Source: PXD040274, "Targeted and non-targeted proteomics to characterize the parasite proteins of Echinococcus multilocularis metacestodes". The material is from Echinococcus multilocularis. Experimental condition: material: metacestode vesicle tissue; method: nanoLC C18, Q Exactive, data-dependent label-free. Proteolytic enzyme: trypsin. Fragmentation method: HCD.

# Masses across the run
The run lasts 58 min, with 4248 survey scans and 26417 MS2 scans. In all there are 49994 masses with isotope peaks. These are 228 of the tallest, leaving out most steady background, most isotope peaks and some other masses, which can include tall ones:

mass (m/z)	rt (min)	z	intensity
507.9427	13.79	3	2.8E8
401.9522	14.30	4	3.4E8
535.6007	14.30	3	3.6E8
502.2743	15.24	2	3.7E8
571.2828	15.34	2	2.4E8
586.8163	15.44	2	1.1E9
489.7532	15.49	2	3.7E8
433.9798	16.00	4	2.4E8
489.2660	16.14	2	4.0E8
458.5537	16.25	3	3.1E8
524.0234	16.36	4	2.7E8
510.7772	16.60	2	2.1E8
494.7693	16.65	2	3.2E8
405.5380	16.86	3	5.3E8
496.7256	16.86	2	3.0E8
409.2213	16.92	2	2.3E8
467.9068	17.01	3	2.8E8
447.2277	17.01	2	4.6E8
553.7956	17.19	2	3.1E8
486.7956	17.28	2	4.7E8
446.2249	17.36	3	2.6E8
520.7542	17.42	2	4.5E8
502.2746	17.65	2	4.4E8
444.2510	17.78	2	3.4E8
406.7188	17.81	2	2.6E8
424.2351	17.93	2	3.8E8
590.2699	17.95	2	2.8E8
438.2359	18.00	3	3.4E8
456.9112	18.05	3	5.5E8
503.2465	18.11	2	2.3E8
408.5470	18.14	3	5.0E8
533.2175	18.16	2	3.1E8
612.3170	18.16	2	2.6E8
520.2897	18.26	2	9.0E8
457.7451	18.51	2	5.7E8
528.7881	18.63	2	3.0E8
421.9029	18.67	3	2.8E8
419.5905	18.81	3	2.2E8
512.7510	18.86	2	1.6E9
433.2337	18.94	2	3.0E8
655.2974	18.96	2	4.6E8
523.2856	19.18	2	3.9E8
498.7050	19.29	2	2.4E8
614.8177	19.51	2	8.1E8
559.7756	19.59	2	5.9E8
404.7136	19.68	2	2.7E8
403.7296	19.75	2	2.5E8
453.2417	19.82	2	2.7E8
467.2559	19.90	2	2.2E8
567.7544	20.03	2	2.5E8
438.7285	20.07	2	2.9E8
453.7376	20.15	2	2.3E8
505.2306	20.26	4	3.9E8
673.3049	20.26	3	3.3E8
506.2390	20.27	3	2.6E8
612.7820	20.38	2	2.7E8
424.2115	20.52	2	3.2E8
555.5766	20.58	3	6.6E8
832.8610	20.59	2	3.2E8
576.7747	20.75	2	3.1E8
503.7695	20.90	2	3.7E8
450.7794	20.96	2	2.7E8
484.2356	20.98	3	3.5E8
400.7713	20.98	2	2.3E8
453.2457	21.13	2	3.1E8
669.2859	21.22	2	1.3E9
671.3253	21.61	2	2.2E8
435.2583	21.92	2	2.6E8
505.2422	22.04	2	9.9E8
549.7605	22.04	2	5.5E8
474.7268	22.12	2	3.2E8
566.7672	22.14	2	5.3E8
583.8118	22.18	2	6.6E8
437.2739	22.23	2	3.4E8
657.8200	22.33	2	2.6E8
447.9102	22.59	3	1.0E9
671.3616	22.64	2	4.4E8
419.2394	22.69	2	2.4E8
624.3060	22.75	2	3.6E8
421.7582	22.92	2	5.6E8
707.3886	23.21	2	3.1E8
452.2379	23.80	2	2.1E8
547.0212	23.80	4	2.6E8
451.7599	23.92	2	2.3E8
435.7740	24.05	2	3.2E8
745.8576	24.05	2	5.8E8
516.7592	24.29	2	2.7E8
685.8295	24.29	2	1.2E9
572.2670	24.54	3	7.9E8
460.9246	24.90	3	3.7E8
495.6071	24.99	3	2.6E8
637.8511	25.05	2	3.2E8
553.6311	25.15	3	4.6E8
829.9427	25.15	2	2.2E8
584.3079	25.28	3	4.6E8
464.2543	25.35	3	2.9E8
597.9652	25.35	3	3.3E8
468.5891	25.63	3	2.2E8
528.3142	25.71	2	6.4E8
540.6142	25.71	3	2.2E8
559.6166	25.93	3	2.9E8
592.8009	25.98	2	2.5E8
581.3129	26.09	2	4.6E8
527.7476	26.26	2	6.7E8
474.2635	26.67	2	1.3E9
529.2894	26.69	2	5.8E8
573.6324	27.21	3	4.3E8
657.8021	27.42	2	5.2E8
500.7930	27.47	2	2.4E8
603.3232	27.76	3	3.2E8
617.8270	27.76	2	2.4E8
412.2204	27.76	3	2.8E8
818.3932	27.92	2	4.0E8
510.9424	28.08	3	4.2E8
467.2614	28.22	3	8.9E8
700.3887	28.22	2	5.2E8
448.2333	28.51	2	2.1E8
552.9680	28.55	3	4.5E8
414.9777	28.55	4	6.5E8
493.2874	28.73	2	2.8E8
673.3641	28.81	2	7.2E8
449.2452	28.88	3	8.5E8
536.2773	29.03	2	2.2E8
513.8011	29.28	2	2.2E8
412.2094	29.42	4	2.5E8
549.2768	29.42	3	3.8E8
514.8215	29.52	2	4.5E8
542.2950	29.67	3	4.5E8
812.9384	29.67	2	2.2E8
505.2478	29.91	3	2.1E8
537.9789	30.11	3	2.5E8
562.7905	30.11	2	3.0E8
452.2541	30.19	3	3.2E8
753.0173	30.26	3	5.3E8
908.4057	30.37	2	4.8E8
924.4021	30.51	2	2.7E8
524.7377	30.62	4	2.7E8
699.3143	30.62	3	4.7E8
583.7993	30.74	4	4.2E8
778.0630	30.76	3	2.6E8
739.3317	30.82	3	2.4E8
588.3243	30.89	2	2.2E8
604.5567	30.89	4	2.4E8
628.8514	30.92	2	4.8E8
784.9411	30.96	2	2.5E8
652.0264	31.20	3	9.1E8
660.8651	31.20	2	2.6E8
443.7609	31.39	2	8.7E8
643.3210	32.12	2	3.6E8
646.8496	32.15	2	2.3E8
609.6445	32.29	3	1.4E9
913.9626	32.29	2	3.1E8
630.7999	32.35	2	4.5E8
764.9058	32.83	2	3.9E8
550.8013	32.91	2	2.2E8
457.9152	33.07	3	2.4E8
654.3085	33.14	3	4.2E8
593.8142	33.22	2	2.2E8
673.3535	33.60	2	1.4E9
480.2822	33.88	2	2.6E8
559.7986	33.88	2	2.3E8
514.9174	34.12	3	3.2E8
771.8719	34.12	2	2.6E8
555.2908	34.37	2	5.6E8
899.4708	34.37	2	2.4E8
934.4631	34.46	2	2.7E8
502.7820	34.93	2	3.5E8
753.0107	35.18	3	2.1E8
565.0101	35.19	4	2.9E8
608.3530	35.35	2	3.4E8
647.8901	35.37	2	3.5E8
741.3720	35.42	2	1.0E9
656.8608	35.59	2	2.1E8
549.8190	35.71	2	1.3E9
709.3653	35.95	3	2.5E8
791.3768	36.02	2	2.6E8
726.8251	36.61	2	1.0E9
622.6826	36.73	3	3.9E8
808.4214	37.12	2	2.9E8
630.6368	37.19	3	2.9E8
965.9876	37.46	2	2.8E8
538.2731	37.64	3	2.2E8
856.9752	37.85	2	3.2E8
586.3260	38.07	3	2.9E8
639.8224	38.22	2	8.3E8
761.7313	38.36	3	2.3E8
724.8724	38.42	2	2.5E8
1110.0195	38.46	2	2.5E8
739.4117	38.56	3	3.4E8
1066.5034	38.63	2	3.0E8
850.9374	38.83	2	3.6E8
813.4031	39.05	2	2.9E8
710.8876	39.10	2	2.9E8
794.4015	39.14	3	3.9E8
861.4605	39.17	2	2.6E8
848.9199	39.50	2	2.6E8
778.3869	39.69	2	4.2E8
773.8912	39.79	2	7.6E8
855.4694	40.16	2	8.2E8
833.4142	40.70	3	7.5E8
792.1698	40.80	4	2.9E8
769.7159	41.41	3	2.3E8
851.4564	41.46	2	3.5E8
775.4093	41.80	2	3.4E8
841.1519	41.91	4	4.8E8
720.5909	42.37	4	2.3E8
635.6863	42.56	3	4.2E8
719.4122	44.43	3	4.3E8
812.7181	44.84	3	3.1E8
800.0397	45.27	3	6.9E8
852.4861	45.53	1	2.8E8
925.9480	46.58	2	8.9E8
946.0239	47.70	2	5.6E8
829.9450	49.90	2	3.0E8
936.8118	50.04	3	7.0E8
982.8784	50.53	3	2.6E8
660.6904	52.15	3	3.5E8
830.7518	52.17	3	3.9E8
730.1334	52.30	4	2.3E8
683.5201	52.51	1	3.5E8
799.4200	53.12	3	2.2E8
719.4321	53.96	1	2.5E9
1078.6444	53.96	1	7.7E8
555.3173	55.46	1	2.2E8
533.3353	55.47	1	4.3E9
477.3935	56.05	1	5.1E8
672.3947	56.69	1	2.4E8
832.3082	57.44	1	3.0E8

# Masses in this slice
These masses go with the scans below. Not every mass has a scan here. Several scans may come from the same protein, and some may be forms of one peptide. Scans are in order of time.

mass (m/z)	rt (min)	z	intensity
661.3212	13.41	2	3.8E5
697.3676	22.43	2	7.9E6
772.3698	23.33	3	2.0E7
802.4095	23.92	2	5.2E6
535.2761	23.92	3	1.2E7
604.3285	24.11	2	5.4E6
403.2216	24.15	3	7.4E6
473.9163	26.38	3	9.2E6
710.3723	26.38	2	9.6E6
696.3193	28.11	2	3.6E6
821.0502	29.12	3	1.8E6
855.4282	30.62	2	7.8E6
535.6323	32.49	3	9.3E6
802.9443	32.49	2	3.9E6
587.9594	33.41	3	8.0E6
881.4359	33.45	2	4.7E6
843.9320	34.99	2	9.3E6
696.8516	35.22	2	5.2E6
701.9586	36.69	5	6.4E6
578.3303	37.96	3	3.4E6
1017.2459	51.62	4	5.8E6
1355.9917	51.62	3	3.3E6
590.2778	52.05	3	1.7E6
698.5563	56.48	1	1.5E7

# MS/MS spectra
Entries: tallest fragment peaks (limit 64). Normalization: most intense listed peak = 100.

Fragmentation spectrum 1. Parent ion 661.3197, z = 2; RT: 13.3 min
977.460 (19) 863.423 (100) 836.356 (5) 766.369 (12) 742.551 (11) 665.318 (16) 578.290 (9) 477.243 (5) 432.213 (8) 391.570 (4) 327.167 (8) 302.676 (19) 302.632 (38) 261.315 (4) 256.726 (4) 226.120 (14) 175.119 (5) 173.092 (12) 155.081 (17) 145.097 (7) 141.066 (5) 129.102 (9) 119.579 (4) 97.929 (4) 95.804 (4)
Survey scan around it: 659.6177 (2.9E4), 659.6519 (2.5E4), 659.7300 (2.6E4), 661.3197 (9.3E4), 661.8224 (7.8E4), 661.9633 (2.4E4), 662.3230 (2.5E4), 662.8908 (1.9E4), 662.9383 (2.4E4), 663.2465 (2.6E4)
Assigned peaks:
175.119  y1 +R
477.243  y4 +SNT
578.290  y5 +T
665.318  y6 +S
766.369  y7 +T
863.423  y8 +P
432.213  y8^2
977.460  y9 +N
173.092  b2 +AT
155.081  b2-H2O
226.120  b3-H2O
327.167  b4-H2O
145.097  a2
Proposed sequence: ATATNPTSTSNTR (firm)
From: Nucleoporin seh1 A (EmuJ_000443000, A0A068XXP2)

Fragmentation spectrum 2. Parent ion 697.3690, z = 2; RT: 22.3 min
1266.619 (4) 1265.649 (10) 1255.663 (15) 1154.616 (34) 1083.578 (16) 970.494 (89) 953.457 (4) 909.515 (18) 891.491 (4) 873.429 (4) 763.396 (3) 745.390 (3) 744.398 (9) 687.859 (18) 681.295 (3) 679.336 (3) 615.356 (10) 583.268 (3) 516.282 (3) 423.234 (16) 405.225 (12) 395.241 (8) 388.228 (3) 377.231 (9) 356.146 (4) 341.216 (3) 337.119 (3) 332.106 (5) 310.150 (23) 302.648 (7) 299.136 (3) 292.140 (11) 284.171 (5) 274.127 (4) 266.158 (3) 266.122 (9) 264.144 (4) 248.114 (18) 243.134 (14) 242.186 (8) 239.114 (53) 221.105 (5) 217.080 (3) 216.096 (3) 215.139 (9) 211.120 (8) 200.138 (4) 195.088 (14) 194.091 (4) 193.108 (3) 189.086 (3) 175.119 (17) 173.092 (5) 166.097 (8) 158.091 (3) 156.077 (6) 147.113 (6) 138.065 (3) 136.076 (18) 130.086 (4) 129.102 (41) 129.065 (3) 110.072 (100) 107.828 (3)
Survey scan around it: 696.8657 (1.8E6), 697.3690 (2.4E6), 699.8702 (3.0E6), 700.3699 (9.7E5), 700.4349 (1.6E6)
Assigned peaks:
175.119  y1 +R
388.228  y4 +AAA
615.356  y6 +VQ
744.398  y7 +E
970.494  y9 +PE
1083.578  y10 +L
1154.616  y11 +A
1255.663  y12 +T
239.114  b2 +HT
310.150  b3 +A
423.234  b4 +L
158.091  y1-NH3
221.105  b2-H2O
292.140  b3-H2O
405.225  b4-H2O
211.120  a2
395.241  a4
687.859  precursor-H2O^2
173.092  int(TA)
356.146  int(PEE)
583.268  int(PEEVQ)
110.072  H immonium
Proposed sequence: HTALPEEVQAAAR at M+1 (firm)
From: ATP-binding cassette sub-family B member 6 (EmuJ_000713700, A0A068YBM0)

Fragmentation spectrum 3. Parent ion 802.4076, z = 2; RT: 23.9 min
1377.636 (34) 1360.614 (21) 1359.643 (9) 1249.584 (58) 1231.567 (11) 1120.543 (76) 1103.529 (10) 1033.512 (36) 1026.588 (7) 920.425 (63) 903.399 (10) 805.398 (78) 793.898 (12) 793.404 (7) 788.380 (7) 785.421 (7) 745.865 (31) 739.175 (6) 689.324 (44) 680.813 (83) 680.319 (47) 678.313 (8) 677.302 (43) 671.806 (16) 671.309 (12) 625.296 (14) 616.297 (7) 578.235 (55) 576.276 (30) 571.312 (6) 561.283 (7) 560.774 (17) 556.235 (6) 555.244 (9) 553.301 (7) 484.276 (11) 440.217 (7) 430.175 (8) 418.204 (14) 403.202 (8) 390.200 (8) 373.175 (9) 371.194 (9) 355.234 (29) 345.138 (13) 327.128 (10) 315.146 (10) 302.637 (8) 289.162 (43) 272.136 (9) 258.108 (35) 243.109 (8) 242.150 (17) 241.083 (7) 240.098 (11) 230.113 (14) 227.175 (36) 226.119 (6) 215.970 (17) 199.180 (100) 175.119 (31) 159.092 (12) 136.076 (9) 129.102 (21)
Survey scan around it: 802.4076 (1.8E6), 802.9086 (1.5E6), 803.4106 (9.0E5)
Assigned peaks:
175.119  y1 +R
289.162  y2 +N
418.204  y3 +E
578.235  y4 +C(cam)
677.302  y5 +V
805.398  y6 +K
403.202  y6^2
920.425  y7 +D
1033.512  y8 +L
1120.543  y9 +S
560.774  y9^2
1249.584  y10 +E
625.296  y10^2
1377.636  y11 +Q
689.324  y11^2
745.865  y12^2 +I
227.175  b2 +LI
355.234  b3 +Q
484.276  b4 +E
571.312  b5 +S
1026.588  b9
272.136  y2-NH3
903.399  y7-NH3
1231.567  y10-H2O
1359.643  y11-H2O
1360.614  y11-NH3
680.319  y11-H2O^2
680.813  y11-NH3^2
553.301  b5-H2O
199.180  a2
793.404  precursor-H2O^2
793.898  precursor-NH3^2
230.113  int(QE-CO)
240.098  int(QE-H2O)
242.150  int(IQ)
258.108  int(QE)
327.128  int(QES-H2O)
345.138  int(QES)
371.194  int(IQE)
Proposed sequence: LIQESLDKVC(cam)ENR (firm)
From: ATP-binding cassette sub-family B member 6 (EmuJ_000713700, A0A068YBM0)

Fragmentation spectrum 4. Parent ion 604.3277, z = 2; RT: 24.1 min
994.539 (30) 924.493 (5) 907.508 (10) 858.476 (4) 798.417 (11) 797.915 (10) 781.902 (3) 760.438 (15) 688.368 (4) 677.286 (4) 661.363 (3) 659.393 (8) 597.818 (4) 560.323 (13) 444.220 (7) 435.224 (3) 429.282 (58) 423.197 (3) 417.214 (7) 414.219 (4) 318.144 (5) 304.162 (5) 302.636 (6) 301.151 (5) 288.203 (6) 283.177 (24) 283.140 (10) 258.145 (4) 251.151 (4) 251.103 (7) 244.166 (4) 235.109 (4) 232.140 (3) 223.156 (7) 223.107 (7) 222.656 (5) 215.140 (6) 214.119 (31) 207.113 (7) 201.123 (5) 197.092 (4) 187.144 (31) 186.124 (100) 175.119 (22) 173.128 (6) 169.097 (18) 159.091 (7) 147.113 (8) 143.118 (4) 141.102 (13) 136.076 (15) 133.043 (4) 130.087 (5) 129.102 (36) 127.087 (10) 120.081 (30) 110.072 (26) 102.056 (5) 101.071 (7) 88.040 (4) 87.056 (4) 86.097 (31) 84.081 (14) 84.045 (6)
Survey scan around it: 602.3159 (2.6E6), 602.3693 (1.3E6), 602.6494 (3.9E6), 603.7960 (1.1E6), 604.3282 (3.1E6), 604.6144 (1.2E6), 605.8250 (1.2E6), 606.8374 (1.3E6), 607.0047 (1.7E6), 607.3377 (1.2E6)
Assigned peaks:
147.113  y1 +K
429.282  y4 +PGK
560.323  y5 +M
659.393  y6 +V
760.438  y7 +T
907.508  y8 +F
994.539  y9 +S
214.119  b2 +NV
301.151  b3 +S
129.102  y1-H2O
130.087  y1-NH3
197.092  b2-NH3
283.140  b3-H2O
87.056  a1
186.124  a2
173.128  int(TV-CO)
201.123  int(TV)
207.113  int(SF-CO)
235.109  int(SF)
283.177  int(PGK)
414.219  int(MPGK)
435.224  int(VSFT)
84.081  K-NH3 immonium
120.081  F immonium
Proposed sequence: NVSFTVMPGKK (firm)
From: ATP-binding cassette sub-family B member 6 (EmuJ_000713700, A0A068YBM0)

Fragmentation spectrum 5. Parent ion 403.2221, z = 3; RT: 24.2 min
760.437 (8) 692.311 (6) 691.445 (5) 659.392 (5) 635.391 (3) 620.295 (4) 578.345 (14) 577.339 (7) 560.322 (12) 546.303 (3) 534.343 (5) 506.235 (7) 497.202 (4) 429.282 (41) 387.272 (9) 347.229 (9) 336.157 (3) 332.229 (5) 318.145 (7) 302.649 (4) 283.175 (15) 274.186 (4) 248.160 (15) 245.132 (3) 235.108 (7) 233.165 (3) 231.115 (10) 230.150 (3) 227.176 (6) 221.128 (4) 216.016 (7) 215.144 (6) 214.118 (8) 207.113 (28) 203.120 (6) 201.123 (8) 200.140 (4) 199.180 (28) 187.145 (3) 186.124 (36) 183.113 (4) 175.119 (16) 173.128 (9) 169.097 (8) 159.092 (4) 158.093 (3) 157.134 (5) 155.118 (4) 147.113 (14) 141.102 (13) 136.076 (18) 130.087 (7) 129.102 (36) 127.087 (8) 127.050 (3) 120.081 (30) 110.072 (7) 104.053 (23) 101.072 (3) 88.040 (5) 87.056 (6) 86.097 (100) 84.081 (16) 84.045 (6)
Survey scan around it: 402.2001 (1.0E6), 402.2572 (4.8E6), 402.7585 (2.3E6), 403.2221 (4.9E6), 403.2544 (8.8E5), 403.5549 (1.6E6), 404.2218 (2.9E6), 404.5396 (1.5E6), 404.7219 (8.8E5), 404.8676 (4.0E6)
The same neutral mass as scan 4, in a different charge state and at about the same time. Shared peaks include that scan's b2, y1, y4, y5, y6 and y7.
Assigned peaks:
147.113  y1 +K
332.229  y3 +GK
429.282  y4 +P
215.144  y4^2
560.322  y5 +M
659.392  y6 +V
760.437  y7 +T
214.118  b2 +NV
129.102  y1-H2O
130.087  y1-NH3
87.056  a1
186.124  a2
283.175  int(PGK)
318.145  int(SFT-H2O)
336.157  int(SFT)
84.081  K-NH3 immonium
104.053  M immonium
120.081  F immonium
Proposed sequence: NVSFTVMPGKK (firm)
From: ATP-binding cassette sub-family B member 6 (EmuJ_000713700, A0A068YBM0)

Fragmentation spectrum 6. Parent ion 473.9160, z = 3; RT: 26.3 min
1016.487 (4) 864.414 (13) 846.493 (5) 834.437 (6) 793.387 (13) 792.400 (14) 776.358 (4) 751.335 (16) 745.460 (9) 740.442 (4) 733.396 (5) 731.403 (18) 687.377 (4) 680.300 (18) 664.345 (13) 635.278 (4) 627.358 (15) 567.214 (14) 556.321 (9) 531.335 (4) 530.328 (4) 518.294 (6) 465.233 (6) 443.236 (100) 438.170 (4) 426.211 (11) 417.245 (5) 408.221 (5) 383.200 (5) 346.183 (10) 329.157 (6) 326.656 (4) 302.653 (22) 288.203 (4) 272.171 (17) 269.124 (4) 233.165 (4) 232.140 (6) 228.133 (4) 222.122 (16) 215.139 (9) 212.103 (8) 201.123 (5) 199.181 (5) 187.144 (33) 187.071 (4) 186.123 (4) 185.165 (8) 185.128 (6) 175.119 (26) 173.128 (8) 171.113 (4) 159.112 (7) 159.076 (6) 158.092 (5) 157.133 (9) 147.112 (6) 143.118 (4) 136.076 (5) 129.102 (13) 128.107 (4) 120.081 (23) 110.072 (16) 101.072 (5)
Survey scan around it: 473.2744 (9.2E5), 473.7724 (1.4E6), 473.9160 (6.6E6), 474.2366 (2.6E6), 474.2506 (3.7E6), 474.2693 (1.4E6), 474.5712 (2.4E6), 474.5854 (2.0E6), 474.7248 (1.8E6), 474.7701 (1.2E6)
Assigned peaks:
175.119  y1 +R
232.140  y2 +G
346.183  y3 +N
443.236  y4 +P
222.122  y4^2
556.321  y5 +I
627.358  y6 +A
740.442  y7 +L
438.170  b4
567.214  b5 +E
680.300  b6 +L
793.387  b7 +L
864.414  b8 +A
158.092  y1-NH3
329.157  y3-NH3
426.211  y4-NH3
776.358  b7-NH3
157.133  int(LA-CO)
185.128  int(LA)
212.103  int(PN)
269.124  int(PNG)
110.072  H immonium
Proposed sequence: GNHEELLAIPNGR (firm)
From: ATP-binding cassette sub-family B member 6 (EmuJ_000713700, A0A068YBM0)

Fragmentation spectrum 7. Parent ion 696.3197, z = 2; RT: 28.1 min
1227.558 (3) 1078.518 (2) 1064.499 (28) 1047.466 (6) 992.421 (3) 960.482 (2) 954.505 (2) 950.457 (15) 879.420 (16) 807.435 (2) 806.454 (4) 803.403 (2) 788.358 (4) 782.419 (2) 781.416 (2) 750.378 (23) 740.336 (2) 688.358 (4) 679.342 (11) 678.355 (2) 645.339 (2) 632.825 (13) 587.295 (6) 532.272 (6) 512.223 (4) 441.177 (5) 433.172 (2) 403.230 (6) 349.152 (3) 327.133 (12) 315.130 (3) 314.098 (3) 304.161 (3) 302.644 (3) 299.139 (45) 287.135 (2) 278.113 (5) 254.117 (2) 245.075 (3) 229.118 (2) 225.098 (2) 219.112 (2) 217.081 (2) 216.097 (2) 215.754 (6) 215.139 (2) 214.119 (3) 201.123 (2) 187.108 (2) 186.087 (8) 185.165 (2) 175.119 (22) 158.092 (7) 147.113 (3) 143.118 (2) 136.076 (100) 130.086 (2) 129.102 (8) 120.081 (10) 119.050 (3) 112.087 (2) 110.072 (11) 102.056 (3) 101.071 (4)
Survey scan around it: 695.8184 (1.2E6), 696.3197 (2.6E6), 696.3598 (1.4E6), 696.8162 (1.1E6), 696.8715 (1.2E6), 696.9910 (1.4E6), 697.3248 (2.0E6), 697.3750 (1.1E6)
Assigned peaks:
175.119  y1 +R
304.161  y2 +E
403.230  y3 +V
532.272  y4 +E
679.342  y5 +F
750.378  y6 +A
879.420  y7 +E
950.457  y8 +A
1064.499  y9 +N
1227.558  y10 +Y
327.133  b2 +YY
441.177  b3 +N
158.092  y1-NH3
287.135  y2-NH3
1047.466  y9-NH3
299.139  a2
186.087  int(NA)
201.123  int(EV-CO)
219.112  int(AF)
229.118  int(EV)
278.113  int(YN)
315.130  int(NAE)
349.152  int(YNA)
102.056  E immonium
112.087  R-NH3 immonium
120.081  F immonium
136.076  Y immonium
Proposed sequence: YYNAEAFEVER at M+1 (firm)
From: ATP-binding cassette sub-family B member 6 (EmuJ_000713700, A0A068YBM0)

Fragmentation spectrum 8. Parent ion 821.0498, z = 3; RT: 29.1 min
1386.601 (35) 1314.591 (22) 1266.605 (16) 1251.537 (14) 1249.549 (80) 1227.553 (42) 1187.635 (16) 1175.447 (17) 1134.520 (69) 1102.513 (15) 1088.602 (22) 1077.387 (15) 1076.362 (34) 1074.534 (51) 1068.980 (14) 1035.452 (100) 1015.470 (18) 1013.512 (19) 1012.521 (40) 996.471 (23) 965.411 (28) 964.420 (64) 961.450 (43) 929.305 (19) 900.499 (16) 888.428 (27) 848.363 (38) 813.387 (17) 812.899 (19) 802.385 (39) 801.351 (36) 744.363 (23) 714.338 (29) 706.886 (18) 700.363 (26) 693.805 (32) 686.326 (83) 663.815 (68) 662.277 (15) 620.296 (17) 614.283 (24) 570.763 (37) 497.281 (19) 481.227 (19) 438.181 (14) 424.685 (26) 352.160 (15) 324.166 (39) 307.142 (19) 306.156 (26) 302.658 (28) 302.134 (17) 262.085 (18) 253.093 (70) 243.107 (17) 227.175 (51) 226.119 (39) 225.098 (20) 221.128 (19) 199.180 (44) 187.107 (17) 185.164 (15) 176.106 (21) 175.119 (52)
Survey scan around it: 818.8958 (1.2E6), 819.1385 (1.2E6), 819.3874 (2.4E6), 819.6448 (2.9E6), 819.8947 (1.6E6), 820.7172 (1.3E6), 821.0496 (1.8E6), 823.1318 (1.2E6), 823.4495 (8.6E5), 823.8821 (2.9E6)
Assigned peaks:
175.119  y1 +R
686.326  y5
801.351  y6 +D
964.420  y7 +Y
1035.452  y8 +A
1134.520  y9 +V
1249.549  y10 +D
1386.601  y11 +H
693.805  y11^2
1068.980  y18^2
187.107  b2 +SV
324.166  b3 +H
848.363  b8
424.685  b8^2
961.450  b9 +L
481.227  b9^2
1074.534  b10 +I
663.815  b12^2 +HD
306.156  b3-H2O
199.180  int(LI-CO)
225.098  int(HS)
227.175  int(LI)
253.093  int(HD)
352.160  int(HDV)
Proposed sequence: SVHSNHADLIHDVAYDYYGQR at M+1 (firm)
From: Nucleoporin seh1 A (EmuJ_000443000, A0A068XXP2)

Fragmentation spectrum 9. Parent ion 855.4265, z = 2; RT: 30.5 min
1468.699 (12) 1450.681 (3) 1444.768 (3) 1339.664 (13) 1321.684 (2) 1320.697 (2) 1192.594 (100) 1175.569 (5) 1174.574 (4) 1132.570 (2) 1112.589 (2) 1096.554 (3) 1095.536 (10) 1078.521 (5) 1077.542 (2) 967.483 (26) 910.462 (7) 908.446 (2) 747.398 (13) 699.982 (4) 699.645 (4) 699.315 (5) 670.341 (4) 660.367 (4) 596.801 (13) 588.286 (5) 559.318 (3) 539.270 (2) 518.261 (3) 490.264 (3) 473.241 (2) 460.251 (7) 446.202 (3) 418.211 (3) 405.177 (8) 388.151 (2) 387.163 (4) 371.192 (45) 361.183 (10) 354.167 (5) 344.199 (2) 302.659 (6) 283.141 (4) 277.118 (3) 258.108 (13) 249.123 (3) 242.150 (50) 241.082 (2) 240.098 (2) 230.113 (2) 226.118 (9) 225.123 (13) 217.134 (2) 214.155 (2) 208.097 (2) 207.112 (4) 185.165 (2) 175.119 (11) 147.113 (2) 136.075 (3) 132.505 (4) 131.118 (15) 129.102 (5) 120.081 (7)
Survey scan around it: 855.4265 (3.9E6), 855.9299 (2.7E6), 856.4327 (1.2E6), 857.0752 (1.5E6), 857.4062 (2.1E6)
Assigned peaks:
175.119  y1 +R
361.183  y3 +GE
460.251  y4 +V
559.318  y5 +V
660.367  y6 +T
747.398  y7 +S
910.462  y8 +Y
967.483  y9 +G
1095.536  y10 +Q
1192.594  y11 +P
596.801  y11^2
1339.664  y12 +F
670.341  y12^2
1468.699  y13 +E
242.150  b2 +IQ
371.192  b3 +E
518.261  b4 +F
1078.521  y10-NH3
539.270  y10-H2O^2
1174.574  y11-H2O
1175.569  y11-NH3
588.286  y11-NH3^2
225.123  b2-NH3
354.167  b3-NH3
214.155  a2
490.264  a4
226.118  int(PQ)
230.113  int(QE-CO)
240.098  int(QE-H2O)
249.123  int(EF-CO)
258.108  int(QE)
277.118  int(EF)
283.141  int(PQG)
387.163  int(QEF-H2O)
405.177  int(QEF)
446.202  int(PQGY)
120.081  F immonium
136.075  Y immonium
Proposed sequence: IQEFPQGYSTVVGER (firm)
From: ATP-binding cassette sub-family B member 6 (EmuJ_000713700, A0A068YBM0)

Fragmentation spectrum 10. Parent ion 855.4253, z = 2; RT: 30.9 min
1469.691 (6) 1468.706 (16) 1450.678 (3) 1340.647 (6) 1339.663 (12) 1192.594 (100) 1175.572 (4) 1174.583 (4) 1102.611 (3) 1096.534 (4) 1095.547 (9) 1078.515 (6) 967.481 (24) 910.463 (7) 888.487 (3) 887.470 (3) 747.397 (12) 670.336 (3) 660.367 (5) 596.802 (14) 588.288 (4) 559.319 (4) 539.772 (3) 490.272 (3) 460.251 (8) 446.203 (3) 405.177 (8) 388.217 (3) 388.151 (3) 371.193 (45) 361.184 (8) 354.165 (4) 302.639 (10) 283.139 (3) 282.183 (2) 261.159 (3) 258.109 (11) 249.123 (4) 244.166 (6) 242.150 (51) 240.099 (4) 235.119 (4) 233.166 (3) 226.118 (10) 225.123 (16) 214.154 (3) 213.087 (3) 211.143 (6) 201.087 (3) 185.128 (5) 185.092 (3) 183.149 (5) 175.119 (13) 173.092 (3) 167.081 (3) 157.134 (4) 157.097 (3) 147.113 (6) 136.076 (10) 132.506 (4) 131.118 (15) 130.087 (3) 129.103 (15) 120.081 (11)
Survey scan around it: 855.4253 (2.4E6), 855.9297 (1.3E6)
The same precursor as scan 9 and at about the same time. Shared peaks include scan 9's y8, y9, y10, y11, y11^2, y12, y12^2 and y13.
Assigned peaks:
175.119  y1 +R
361.184  y3 +GE
460.251  y4 +V
559.319  y5 +V
660.367  y6 +T
747.397  y7 +S
910.463  y8 +Y
967.481  y9 +G
1095.547  y10 +Q
1192.594  y11 +P
596.802  y11^2
1339.663  y12 +F
670.336  y12^2
1468.706  y13 +E
242.150  b2 +IQ
371.193  b3 +E
1078.515  y10-NH3
1174.583  y11-H2O
1175.572  y11-NH3
588.288  y11-NH3^2
225.123  b2-NH3
354.165  b3-NH3
214.154  a2
129.103  int(VG-CO)
157.097  int(VG)
226.118  int(PQ)
240.099  int(QE-H2O)
258.109  int(QE)
283.139  int(PQG)
405.177  int(QEF)
446.203  int(PQGY)
120.081  F immonium
136.076  Y immonium
Proposed sequence: IQEFPQGYSTVVGER (firm)
From: ATP-binding cassette sub-family B member 6 (EmuJ_000713700, A0A068YBM0)

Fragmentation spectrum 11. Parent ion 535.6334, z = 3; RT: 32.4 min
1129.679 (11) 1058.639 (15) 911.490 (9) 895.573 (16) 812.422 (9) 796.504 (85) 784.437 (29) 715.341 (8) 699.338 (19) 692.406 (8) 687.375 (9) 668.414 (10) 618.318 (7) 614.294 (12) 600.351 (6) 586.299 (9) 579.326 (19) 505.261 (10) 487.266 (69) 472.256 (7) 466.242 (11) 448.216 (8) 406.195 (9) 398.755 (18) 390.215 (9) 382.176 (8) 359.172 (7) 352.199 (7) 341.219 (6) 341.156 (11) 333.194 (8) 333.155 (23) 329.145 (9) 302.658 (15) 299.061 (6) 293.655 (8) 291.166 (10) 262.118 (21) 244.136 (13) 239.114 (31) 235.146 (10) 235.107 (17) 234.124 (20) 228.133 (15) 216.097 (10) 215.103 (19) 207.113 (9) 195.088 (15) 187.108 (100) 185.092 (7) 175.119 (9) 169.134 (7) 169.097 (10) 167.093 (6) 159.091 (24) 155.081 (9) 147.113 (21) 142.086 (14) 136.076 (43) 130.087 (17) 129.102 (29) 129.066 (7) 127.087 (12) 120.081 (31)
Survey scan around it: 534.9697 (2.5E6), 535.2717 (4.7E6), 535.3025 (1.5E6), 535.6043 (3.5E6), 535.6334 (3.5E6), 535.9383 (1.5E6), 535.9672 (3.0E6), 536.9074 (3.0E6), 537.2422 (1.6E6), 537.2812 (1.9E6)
Assigned peaks:
147.113  y1 +K
796.504  y7
398.755  y7^2
895.573  y8 +V
1058.639  y9 +Y
1129.679  y10 +A
215.103  b2 +DV
329.145  b3 +N
129.102  y1-H2O
130.087  y1-NH3
187.108  a2
333.155  int(NFA)
382.176  int(FAY)
120.081  F immonium
136.076  Y immonium
Proposed sequence: DVNFAYVPSRPVLK (firm)
From: ATP-binding cassette sub-family B member 6 (EmuJ_000713700, A0A068YBM0)

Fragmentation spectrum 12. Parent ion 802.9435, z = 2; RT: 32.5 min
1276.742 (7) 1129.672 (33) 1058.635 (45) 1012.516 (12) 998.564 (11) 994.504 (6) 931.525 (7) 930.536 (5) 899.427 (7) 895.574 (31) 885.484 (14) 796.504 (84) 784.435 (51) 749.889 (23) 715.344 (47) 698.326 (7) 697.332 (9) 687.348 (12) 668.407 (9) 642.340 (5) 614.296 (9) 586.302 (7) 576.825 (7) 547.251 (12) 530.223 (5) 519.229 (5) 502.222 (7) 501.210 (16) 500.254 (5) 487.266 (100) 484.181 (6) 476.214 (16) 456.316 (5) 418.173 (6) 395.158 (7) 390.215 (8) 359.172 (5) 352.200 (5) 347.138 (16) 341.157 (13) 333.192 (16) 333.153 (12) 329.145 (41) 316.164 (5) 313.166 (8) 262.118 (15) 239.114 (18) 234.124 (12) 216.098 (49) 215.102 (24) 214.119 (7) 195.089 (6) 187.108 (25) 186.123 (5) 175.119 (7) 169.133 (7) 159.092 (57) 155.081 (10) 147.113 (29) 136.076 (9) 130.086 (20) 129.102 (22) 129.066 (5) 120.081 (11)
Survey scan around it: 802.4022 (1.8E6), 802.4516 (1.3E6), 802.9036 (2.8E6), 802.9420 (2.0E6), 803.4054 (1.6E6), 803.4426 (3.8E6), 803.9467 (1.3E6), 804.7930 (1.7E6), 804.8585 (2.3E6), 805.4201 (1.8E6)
The same neutral mass as scan 11, at another charge and at about the same time. Shared peaks include that scan's b2, b3, y1, y7, y8, y9 and y10.
Assigned peaks:
147.113  y1 +K
456.316  y4 +PVL
796.504  y7 +PSR
895.574  y8 +V
1058.635  y9 +Y
1129.672  y10 +A
1276.742  y11 +F
215.102  b2 +DV
329.145  b3 +N
476.214  b4 +F
547.251  b5 +A
129.102  y1-H2O
130.086  y1-NH3
530.223  b5-NH3
187.108  a2
333.153  int(NFA)
120.081  F immonium
136.076  Y immonium
Proposed sequence: DVNFAYVPSRPVLK (firm)
From: ATP-binding cassette sub-family B member 6 (EmuJ_000713700, A0A068YBM0)

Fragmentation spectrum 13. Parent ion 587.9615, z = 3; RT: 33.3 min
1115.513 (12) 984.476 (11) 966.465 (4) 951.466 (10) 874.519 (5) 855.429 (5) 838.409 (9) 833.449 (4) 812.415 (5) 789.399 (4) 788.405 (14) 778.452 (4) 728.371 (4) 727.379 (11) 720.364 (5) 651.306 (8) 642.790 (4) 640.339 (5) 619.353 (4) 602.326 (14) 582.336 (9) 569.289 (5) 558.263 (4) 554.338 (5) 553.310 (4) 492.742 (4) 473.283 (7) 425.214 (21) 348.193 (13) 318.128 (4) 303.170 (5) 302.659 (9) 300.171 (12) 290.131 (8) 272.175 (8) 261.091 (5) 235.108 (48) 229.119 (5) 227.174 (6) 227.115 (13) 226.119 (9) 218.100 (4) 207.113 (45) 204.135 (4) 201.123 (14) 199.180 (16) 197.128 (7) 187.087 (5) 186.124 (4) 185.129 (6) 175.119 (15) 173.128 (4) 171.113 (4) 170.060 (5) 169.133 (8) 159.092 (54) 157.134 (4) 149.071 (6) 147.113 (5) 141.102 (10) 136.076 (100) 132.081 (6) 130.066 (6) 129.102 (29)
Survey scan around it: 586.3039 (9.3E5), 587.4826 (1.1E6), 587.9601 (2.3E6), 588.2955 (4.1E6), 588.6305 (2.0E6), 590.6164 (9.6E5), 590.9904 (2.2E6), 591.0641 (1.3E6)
Assigned peaks:
227.115  y2 +HA
425.214  y4 +PT
553.310  y5 +K
640.339  y6 +S
727.379  y7 +S
855.429  y8 +Q
984.476  y9 +E
492.742  y9^2
1115.513  y10 +M
558.263  y10^2
651.306  y11^2 +W
235.108  b2 +YA
348.193  b3 +L
838.409  y8-NH3
966.465  y9-H2O
642.790  y11-NH3^2
207.113  a2
157.134  int(AL-CO)
185.129  int(AL)
199.180  int(LL-CO)
227.174  int(LL)
261.091  int(ME)
272.175  int(LW-CO)
290.131  int(WM-CO)
300.171  int(LW)
318.128  int(WM)
136.076  Y immonium
159.092  W immonium
Proposed sequence: YALLWMEQSSKPTHA (firm)
From: ATP-binding cassette sub-family B member 6 (EmuJ_000713700, A0A068YBM0)

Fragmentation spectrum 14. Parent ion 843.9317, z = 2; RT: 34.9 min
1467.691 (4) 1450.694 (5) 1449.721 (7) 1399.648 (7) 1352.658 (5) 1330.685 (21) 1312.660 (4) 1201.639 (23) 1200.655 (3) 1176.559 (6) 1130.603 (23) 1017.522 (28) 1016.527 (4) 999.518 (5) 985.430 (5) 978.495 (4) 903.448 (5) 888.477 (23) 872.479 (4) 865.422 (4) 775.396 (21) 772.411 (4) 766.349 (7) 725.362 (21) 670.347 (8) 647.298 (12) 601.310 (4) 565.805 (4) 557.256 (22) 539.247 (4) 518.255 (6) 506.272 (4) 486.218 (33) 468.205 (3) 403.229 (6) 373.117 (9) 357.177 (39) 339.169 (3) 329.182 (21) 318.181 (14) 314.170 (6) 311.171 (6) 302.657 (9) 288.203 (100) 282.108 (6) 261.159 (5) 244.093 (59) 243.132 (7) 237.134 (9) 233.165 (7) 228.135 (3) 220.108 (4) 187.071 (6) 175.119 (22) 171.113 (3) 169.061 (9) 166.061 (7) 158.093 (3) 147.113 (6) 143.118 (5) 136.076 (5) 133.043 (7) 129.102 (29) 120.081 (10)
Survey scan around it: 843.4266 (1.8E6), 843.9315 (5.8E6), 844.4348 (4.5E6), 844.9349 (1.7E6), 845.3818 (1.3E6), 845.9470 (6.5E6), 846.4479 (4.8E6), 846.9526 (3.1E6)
Assigned peaks:
175.119  y1 +R
288.203  y2 +I
403.229  y3 +D
518.255  y4 +D
647.298  y5 +E
775.396  y6 +K
888.477  y7 +L
1017.522  y8 +E
1130.603  y9 +L
565.805  y9^2
1201.639  y10 +A
1330.685  y11 +E
187.071  b2 +(ac)-SG
244.093  b3 +G
357.177  b4 +I
486.218  b5 +E
557.256  b6 +A
1399.648  b13
158.093  y1-NH3
999.518  y8-H2O
169.061  b2-H2O
339.169  b4-H2O
468.205  b5-H2O
539.247  b6-H2O
329.182  a4
143.118  int(GI-CO)
171.113  int(GI)
228.135  int(GGI)
243.132  int(IE)
314.170  int(IEA)
Proposed sequence: (ac)-SGGIEALELKEDDIR (firm)
From: Small ribosomal subunit protein uS2 (EmuJ_000720100, A0A068Y4E0)

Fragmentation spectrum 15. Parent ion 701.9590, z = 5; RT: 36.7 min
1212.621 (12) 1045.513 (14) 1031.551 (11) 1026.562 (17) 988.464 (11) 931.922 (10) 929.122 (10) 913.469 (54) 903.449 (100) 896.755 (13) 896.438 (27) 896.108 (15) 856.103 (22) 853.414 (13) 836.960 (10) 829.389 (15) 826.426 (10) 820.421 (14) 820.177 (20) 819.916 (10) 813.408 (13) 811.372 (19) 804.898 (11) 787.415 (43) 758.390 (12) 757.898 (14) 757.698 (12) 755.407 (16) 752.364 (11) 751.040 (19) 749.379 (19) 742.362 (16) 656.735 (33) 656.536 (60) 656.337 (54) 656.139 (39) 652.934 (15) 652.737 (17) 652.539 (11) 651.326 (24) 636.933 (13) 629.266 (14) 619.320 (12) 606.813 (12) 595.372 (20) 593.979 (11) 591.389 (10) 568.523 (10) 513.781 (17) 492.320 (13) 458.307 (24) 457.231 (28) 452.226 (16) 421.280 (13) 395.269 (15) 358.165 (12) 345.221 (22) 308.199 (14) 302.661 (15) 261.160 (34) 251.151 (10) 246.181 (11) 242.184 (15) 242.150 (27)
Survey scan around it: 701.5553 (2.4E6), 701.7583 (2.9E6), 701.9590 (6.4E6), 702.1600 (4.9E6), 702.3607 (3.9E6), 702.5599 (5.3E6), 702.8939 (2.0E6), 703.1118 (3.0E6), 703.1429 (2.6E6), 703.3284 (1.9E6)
Assigned peaks:
345.221  y3 +AVR
458.307  y4 +L
595.372  y5 +H
755.407  y6 +C(cam)
913.469  y8 +GT
1026.562  y9 +L
513.781  y9^2
1212.621  y11 +GE
606.813  y11^2
749.379  y14^2 +GDL
813.408  y15^2 +Q
757.698  y20^3
896.108  y25^3
929.122  y26^3 +V
656.139  y31^5
896.438  y8-NH3
804.898  y15-NH3^2
308.199  int(PPL)
395.269  int(PLIA)
421.280  int(PPLI)
492.320  int(PPLIA)
591.389  int(PPLIAV)
656.337  y31^5 isotope
656.536  y31^5 2nd isotope
656.735  y31^5 3rd isotope
Proposed sequence: LDPPLIAVGSASLHENQHQGDLGELGTC(cam)HLAVR at M+1 (good)
From: Nucleoporin seh1 A (EmuJ_000443000, A0A068XXP2)

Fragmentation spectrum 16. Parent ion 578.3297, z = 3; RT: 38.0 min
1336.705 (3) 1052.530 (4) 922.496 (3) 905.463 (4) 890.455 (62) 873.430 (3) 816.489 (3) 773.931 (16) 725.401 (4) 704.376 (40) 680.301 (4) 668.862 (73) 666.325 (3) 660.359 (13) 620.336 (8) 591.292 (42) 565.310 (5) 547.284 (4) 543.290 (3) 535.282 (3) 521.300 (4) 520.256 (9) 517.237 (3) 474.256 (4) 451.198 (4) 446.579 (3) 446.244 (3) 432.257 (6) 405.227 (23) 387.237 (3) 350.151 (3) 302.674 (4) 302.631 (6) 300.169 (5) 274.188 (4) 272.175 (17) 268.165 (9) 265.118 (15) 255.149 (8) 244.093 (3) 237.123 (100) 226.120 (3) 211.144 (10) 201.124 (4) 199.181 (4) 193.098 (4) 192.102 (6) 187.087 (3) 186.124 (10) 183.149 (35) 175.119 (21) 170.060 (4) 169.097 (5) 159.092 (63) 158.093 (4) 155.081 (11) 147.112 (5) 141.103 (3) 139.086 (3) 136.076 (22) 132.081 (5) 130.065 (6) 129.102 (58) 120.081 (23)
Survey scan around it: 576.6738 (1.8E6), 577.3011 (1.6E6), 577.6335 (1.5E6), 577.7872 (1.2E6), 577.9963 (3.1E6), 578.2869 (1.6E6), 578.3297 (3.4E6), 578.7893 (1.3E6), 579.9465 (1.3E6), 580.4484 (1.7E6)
Assigned peaks: none
Proposed sequence: no confident match

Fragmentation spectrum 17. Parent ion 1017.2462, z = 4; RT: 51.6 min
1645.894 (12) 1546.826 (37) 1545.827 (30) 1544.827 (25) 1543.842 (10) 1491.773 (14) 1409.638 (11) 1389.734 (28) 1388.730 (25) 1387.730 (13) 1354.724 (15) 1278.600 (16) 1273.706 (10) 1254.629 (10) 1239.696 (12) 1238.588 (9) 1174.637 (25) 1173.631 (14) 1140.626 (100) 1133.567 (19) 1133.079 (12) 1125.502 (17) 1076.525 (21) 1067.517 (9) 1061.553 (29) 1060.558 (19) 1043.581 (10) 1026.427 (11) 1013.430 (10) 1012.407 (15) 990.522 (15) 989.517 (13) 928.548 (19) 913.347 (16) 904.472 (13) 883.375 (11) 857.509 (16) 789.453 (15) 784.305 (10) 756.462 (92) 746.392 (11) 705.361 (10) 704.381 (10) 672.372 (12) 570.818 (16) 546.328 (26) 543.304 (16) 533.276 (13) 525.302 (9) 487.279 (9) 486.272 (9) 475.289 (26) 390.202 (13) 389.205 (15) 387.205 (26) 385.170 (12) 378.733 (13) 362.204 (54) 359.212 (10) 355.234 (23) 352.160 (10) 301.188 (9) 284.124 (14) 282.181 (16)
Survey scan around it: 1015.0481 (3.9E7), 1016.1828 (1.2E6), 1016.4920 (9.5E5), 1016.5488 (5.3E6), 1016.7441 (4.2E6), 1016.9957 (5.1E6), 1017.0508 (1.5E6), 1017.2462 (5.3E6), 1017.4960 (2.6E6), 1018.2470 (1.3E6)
Assigned peaks:
362.204  y4
475.289  y5 +I
546.328  y6 +A
756.462  y8 +PL
378.733  y8^2
857.509  y9 +T
928.548  y10 +A
1043.581  y11 +D
1140.626  y12 +P
570.818  y12^2
1239.696  y13 +V
1354.724  y14 +D
1491.773  y15 +H
746.392  y15^2
1076.525  y21^2
1133.079  y22^2 +L
355.234  b3 +LLQ
543.304  b5 +TS
789.453  b7 +FV
904.472  b8 +D
1278.600  b11 +MEN
1409.638  b12 +M
1067.517  y21-H2O^2
525.302  b5-H2O
672.372  b6-H2O
282.181  int(PLA)
284.124  int(PDA)
352.160  int(HDV)
385.170  int(PDAT)
390.202  int(FEL)
Proposed sequence: LLQTSFVDMENMFELLEDDTSIHDVPDATPLAITGGK at M+3 (firm)
From: ATP-binding cassette sub-family B member 6 (EmuJ_000713700, A0A068YBM0)

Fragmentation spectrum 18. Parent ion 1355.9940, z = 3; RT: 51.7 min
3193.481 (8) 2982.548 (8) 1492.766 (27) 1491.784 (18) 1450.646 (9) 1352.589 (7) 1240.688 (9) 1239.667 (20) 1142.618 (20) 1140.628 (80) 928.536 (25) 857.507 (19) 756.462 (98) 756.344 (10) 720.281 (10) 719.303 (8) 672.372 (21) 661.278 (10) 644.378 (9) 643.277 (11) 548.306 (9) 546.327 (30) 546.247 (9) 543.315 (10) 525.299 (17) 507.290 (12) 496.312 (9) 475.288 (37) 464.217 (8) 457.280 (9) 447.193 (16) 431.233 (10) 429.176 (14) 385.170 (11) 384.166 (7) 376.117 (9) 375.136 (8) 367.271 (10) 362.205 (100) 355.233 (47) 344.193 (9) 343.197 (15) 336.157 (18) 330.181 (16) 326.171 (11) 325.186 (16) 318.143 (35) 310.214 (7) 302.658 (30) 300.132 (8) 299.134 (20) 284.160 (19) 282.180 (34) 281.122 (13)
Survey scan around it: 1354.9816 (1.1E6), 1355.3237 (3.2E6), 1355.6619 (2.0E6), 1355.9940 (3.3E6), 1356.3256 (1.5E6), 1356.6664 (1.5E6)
Assigned peaks:
362.205  y4
475.288  y5 +I
546.327  y6 +A
756.462  y8 +PL
857.507  y9 +T
1140.628  y12 +PDA
1491.784  y15 +HDV
355.233  b3 +LLQ
543.315  b5 +TS
344.193  y4-H2O
457.280  y5-H2O
525.299  b5-H2O
672.372  b6-H2O
282.180  int(PLA)
318.143  int(TSF-H2O)
325.186  int(LQT-H2O)
336.157  int(TSF)
343.197  int(LQT)
375.136  int(MEN)
376.117  int(DME)
385.170  int(PDAT)
464.217  int(QTSF)
496.312  int(PLAIT)
Proposed sequence: LLQTSFVDMENMFELLEDDTSIHDVPDATPLAITGGK at M+3 (good)
From: ATP-binding cassette sub-family B member 6 (EmuJ_000713700, A0A068YBM0)

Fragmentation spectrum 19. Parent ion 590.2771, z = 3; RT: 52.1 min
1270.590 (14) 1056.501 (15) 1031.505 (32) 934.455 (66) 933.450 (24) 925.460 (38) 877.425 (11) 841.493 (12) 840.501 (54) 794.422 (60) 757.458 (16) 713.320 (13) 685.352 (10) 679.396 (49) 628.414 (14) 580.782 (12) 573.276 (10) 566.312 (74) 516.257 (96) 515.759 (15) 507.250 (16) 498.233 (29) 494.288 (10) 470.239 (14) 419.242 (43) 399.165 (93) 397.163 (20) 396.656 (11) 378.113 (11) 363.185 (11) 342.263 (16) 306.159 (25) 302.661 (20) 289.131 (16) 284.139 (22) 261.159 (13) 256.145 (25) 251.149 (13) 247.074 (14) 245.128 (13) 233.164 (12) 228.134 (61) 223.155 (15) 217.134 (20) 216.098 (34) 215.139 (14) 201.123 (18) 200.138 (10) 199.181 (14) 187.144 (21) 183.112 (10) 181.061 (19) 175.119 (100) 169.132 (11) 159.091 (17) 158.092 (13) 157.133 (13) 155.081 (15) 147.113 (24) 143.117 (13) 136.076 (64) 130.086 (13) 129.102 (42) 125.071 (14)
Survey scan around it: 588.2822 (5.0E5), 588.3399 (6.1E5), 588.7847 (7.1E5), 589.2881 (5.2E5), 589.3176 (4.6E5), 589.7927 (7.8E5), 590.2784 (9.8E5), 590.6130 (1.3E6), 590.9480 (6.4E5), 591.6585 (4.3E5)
Assigned peaks:
175.119  y1 +R
306.159  y2 +M
419.242  y3 +L
566.312  y4 +F
679.396  y5 +L
794.422  y6 +D
925.460  y7 +M
1056.501  y8 +M
1270.590  y10 +DV
216.098  b2 +SQ
713.320  b6
158.092  y1-NH3
289.131  y2-NH3
378.113  int(MMD)
399.165  int(PWD)
498.233  int(PWDV)
159.091  W immonium
Proposed sequence: SQPWDVMMDLFLMR (firm)
From: Small ribosomal subunit protein uS2 (EmuJ_000720100, A0A068Y4E0)

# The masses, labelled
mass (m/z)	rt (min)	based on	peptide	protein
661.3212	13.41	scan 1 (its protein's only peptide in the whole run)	ATATNPTSTSNTR	Nucleoporin seh1 A (A0A068XXP2) (rests on one peptide)
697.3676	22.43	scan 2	HTALPEEVQAAAR at M+1	ATP-binding cassette sub-family B member 6 (A0A068YBM0)
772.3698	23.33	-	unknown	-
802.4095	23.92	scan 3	LIQESLDKVC(cam)ENR	ATP-binding cassette sub-family B member 6 (A0A068YBM0)
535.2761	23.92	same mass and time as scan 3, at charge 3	LIQESLDKVC(cam)ENR	ATP-binding cassette sub-family B member 6 (A0A068YBM0)
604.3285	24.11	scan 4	NVSFTVMPGKK	ATP-binding cassette sub-family B member 6 (A0A068YBM0)
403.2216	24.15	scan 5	NVSFTVMPGKK	ATP-binding cassette sub-family B member 6 (A0A068YBM0)
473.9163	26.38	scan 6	GNHEELLAIPNGR	ATP-binding cassette sub-family B member 6 (A0A068YBM0)
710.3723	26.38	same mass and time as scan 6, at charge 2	GNHEELLAIPNGR	ATP-binding cassette sub-family B member 6 (A0A068YBM0)
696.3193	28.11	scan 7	YYNAEAFEVER at M+1	ATP-binding cassette sub-family B member 6 (A0A068YBM0)
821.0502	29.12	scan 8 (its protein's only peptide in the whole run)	SVHSNHADLIHDVAYDYYGQR at M+1	Nucleoporin seh1 A (A0A068XXP2) (rests on one peptide)
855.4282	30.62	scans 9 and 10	IQEFPQGYSTVVGER	ATP-binding cassette sub-family B member 6 (A0A068YBM0)
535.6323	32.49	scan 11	DVNFAYVPSRPVLK	ATP-binding cassette sub-family B member 6 (A0A068YBM0)
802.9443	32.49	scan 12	DVNFAYVPSRPVLK	ATP-binding cassette sub-family B member 6 (A0A068YBM0)
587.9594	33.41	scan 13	YALLWMEQSSKPTHA	ATP-binding cassette sub-family B member 6 (A0A068YBM0)
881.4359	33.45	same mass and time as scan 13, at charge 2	YALLWMEQSSKPTHA	ATP-binding cassette sub-family B member 6 (A0A068YBM0)
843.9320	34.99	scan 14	(ac)-SGGIEALELKEDDIR	Small ribosomal subunit protein uS2 (A0A068Y4E0)
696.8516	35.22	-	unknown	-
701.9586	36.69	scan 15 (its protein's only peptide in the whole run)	LDPPLIAVGSASLHENQHQGDLGELGTC(cam)HLAVR at M+1	Nucleoporin seh1 A (A0A068XXP2) (rests on one peptide)
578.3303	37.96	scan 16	unknown	-
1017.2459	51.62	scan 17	LLQTSFVDMENMFELLEDDTSIHDVPDATPLAITGGK at M+3	ATP-binding cassette sub-family B member 6 (A0A068YBM0)
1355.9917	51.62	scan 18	LLQTSFVDMENMFELLEDDTSIHDVPDATPLAITGGK at M+3	ATP-binding cassette sub-family B member 6 (A0A068YBM0)
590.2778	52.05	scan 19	SQPWDVMMDLFLMR	Small ribosomal subunit protein uS2 (A0A068Y4E0)
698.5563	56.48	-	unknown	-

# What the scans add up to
- Scans 1, 8 and 15: 3 peptides of Nucleoporin seh1 A (EmuJ_000443000, A0A068XXP2). These scans cover residues 6-26, 124-136 and 212-244 of its 468 residues.
- Scans 2, 3, 4, 5, 6, 7, 9, 10, 11, 12, 13, 17 and 18: 9 peptides of ATP-binding cassette sub-family B member 6 (EmuJ_000713700, A0A068YBM0). These scans cover residues 364-374, 452-488, 493-517, 588-600, 608-622, 663-675 and 705-732 of its 732 residues.
- Scans 14 and 19: 2 peptides of Small ribosomal subunit protein uS2 (EmuJ_000720100, A0A068Y4E0). These scans cover residues 2-16 and 195-208 of its 277 residues.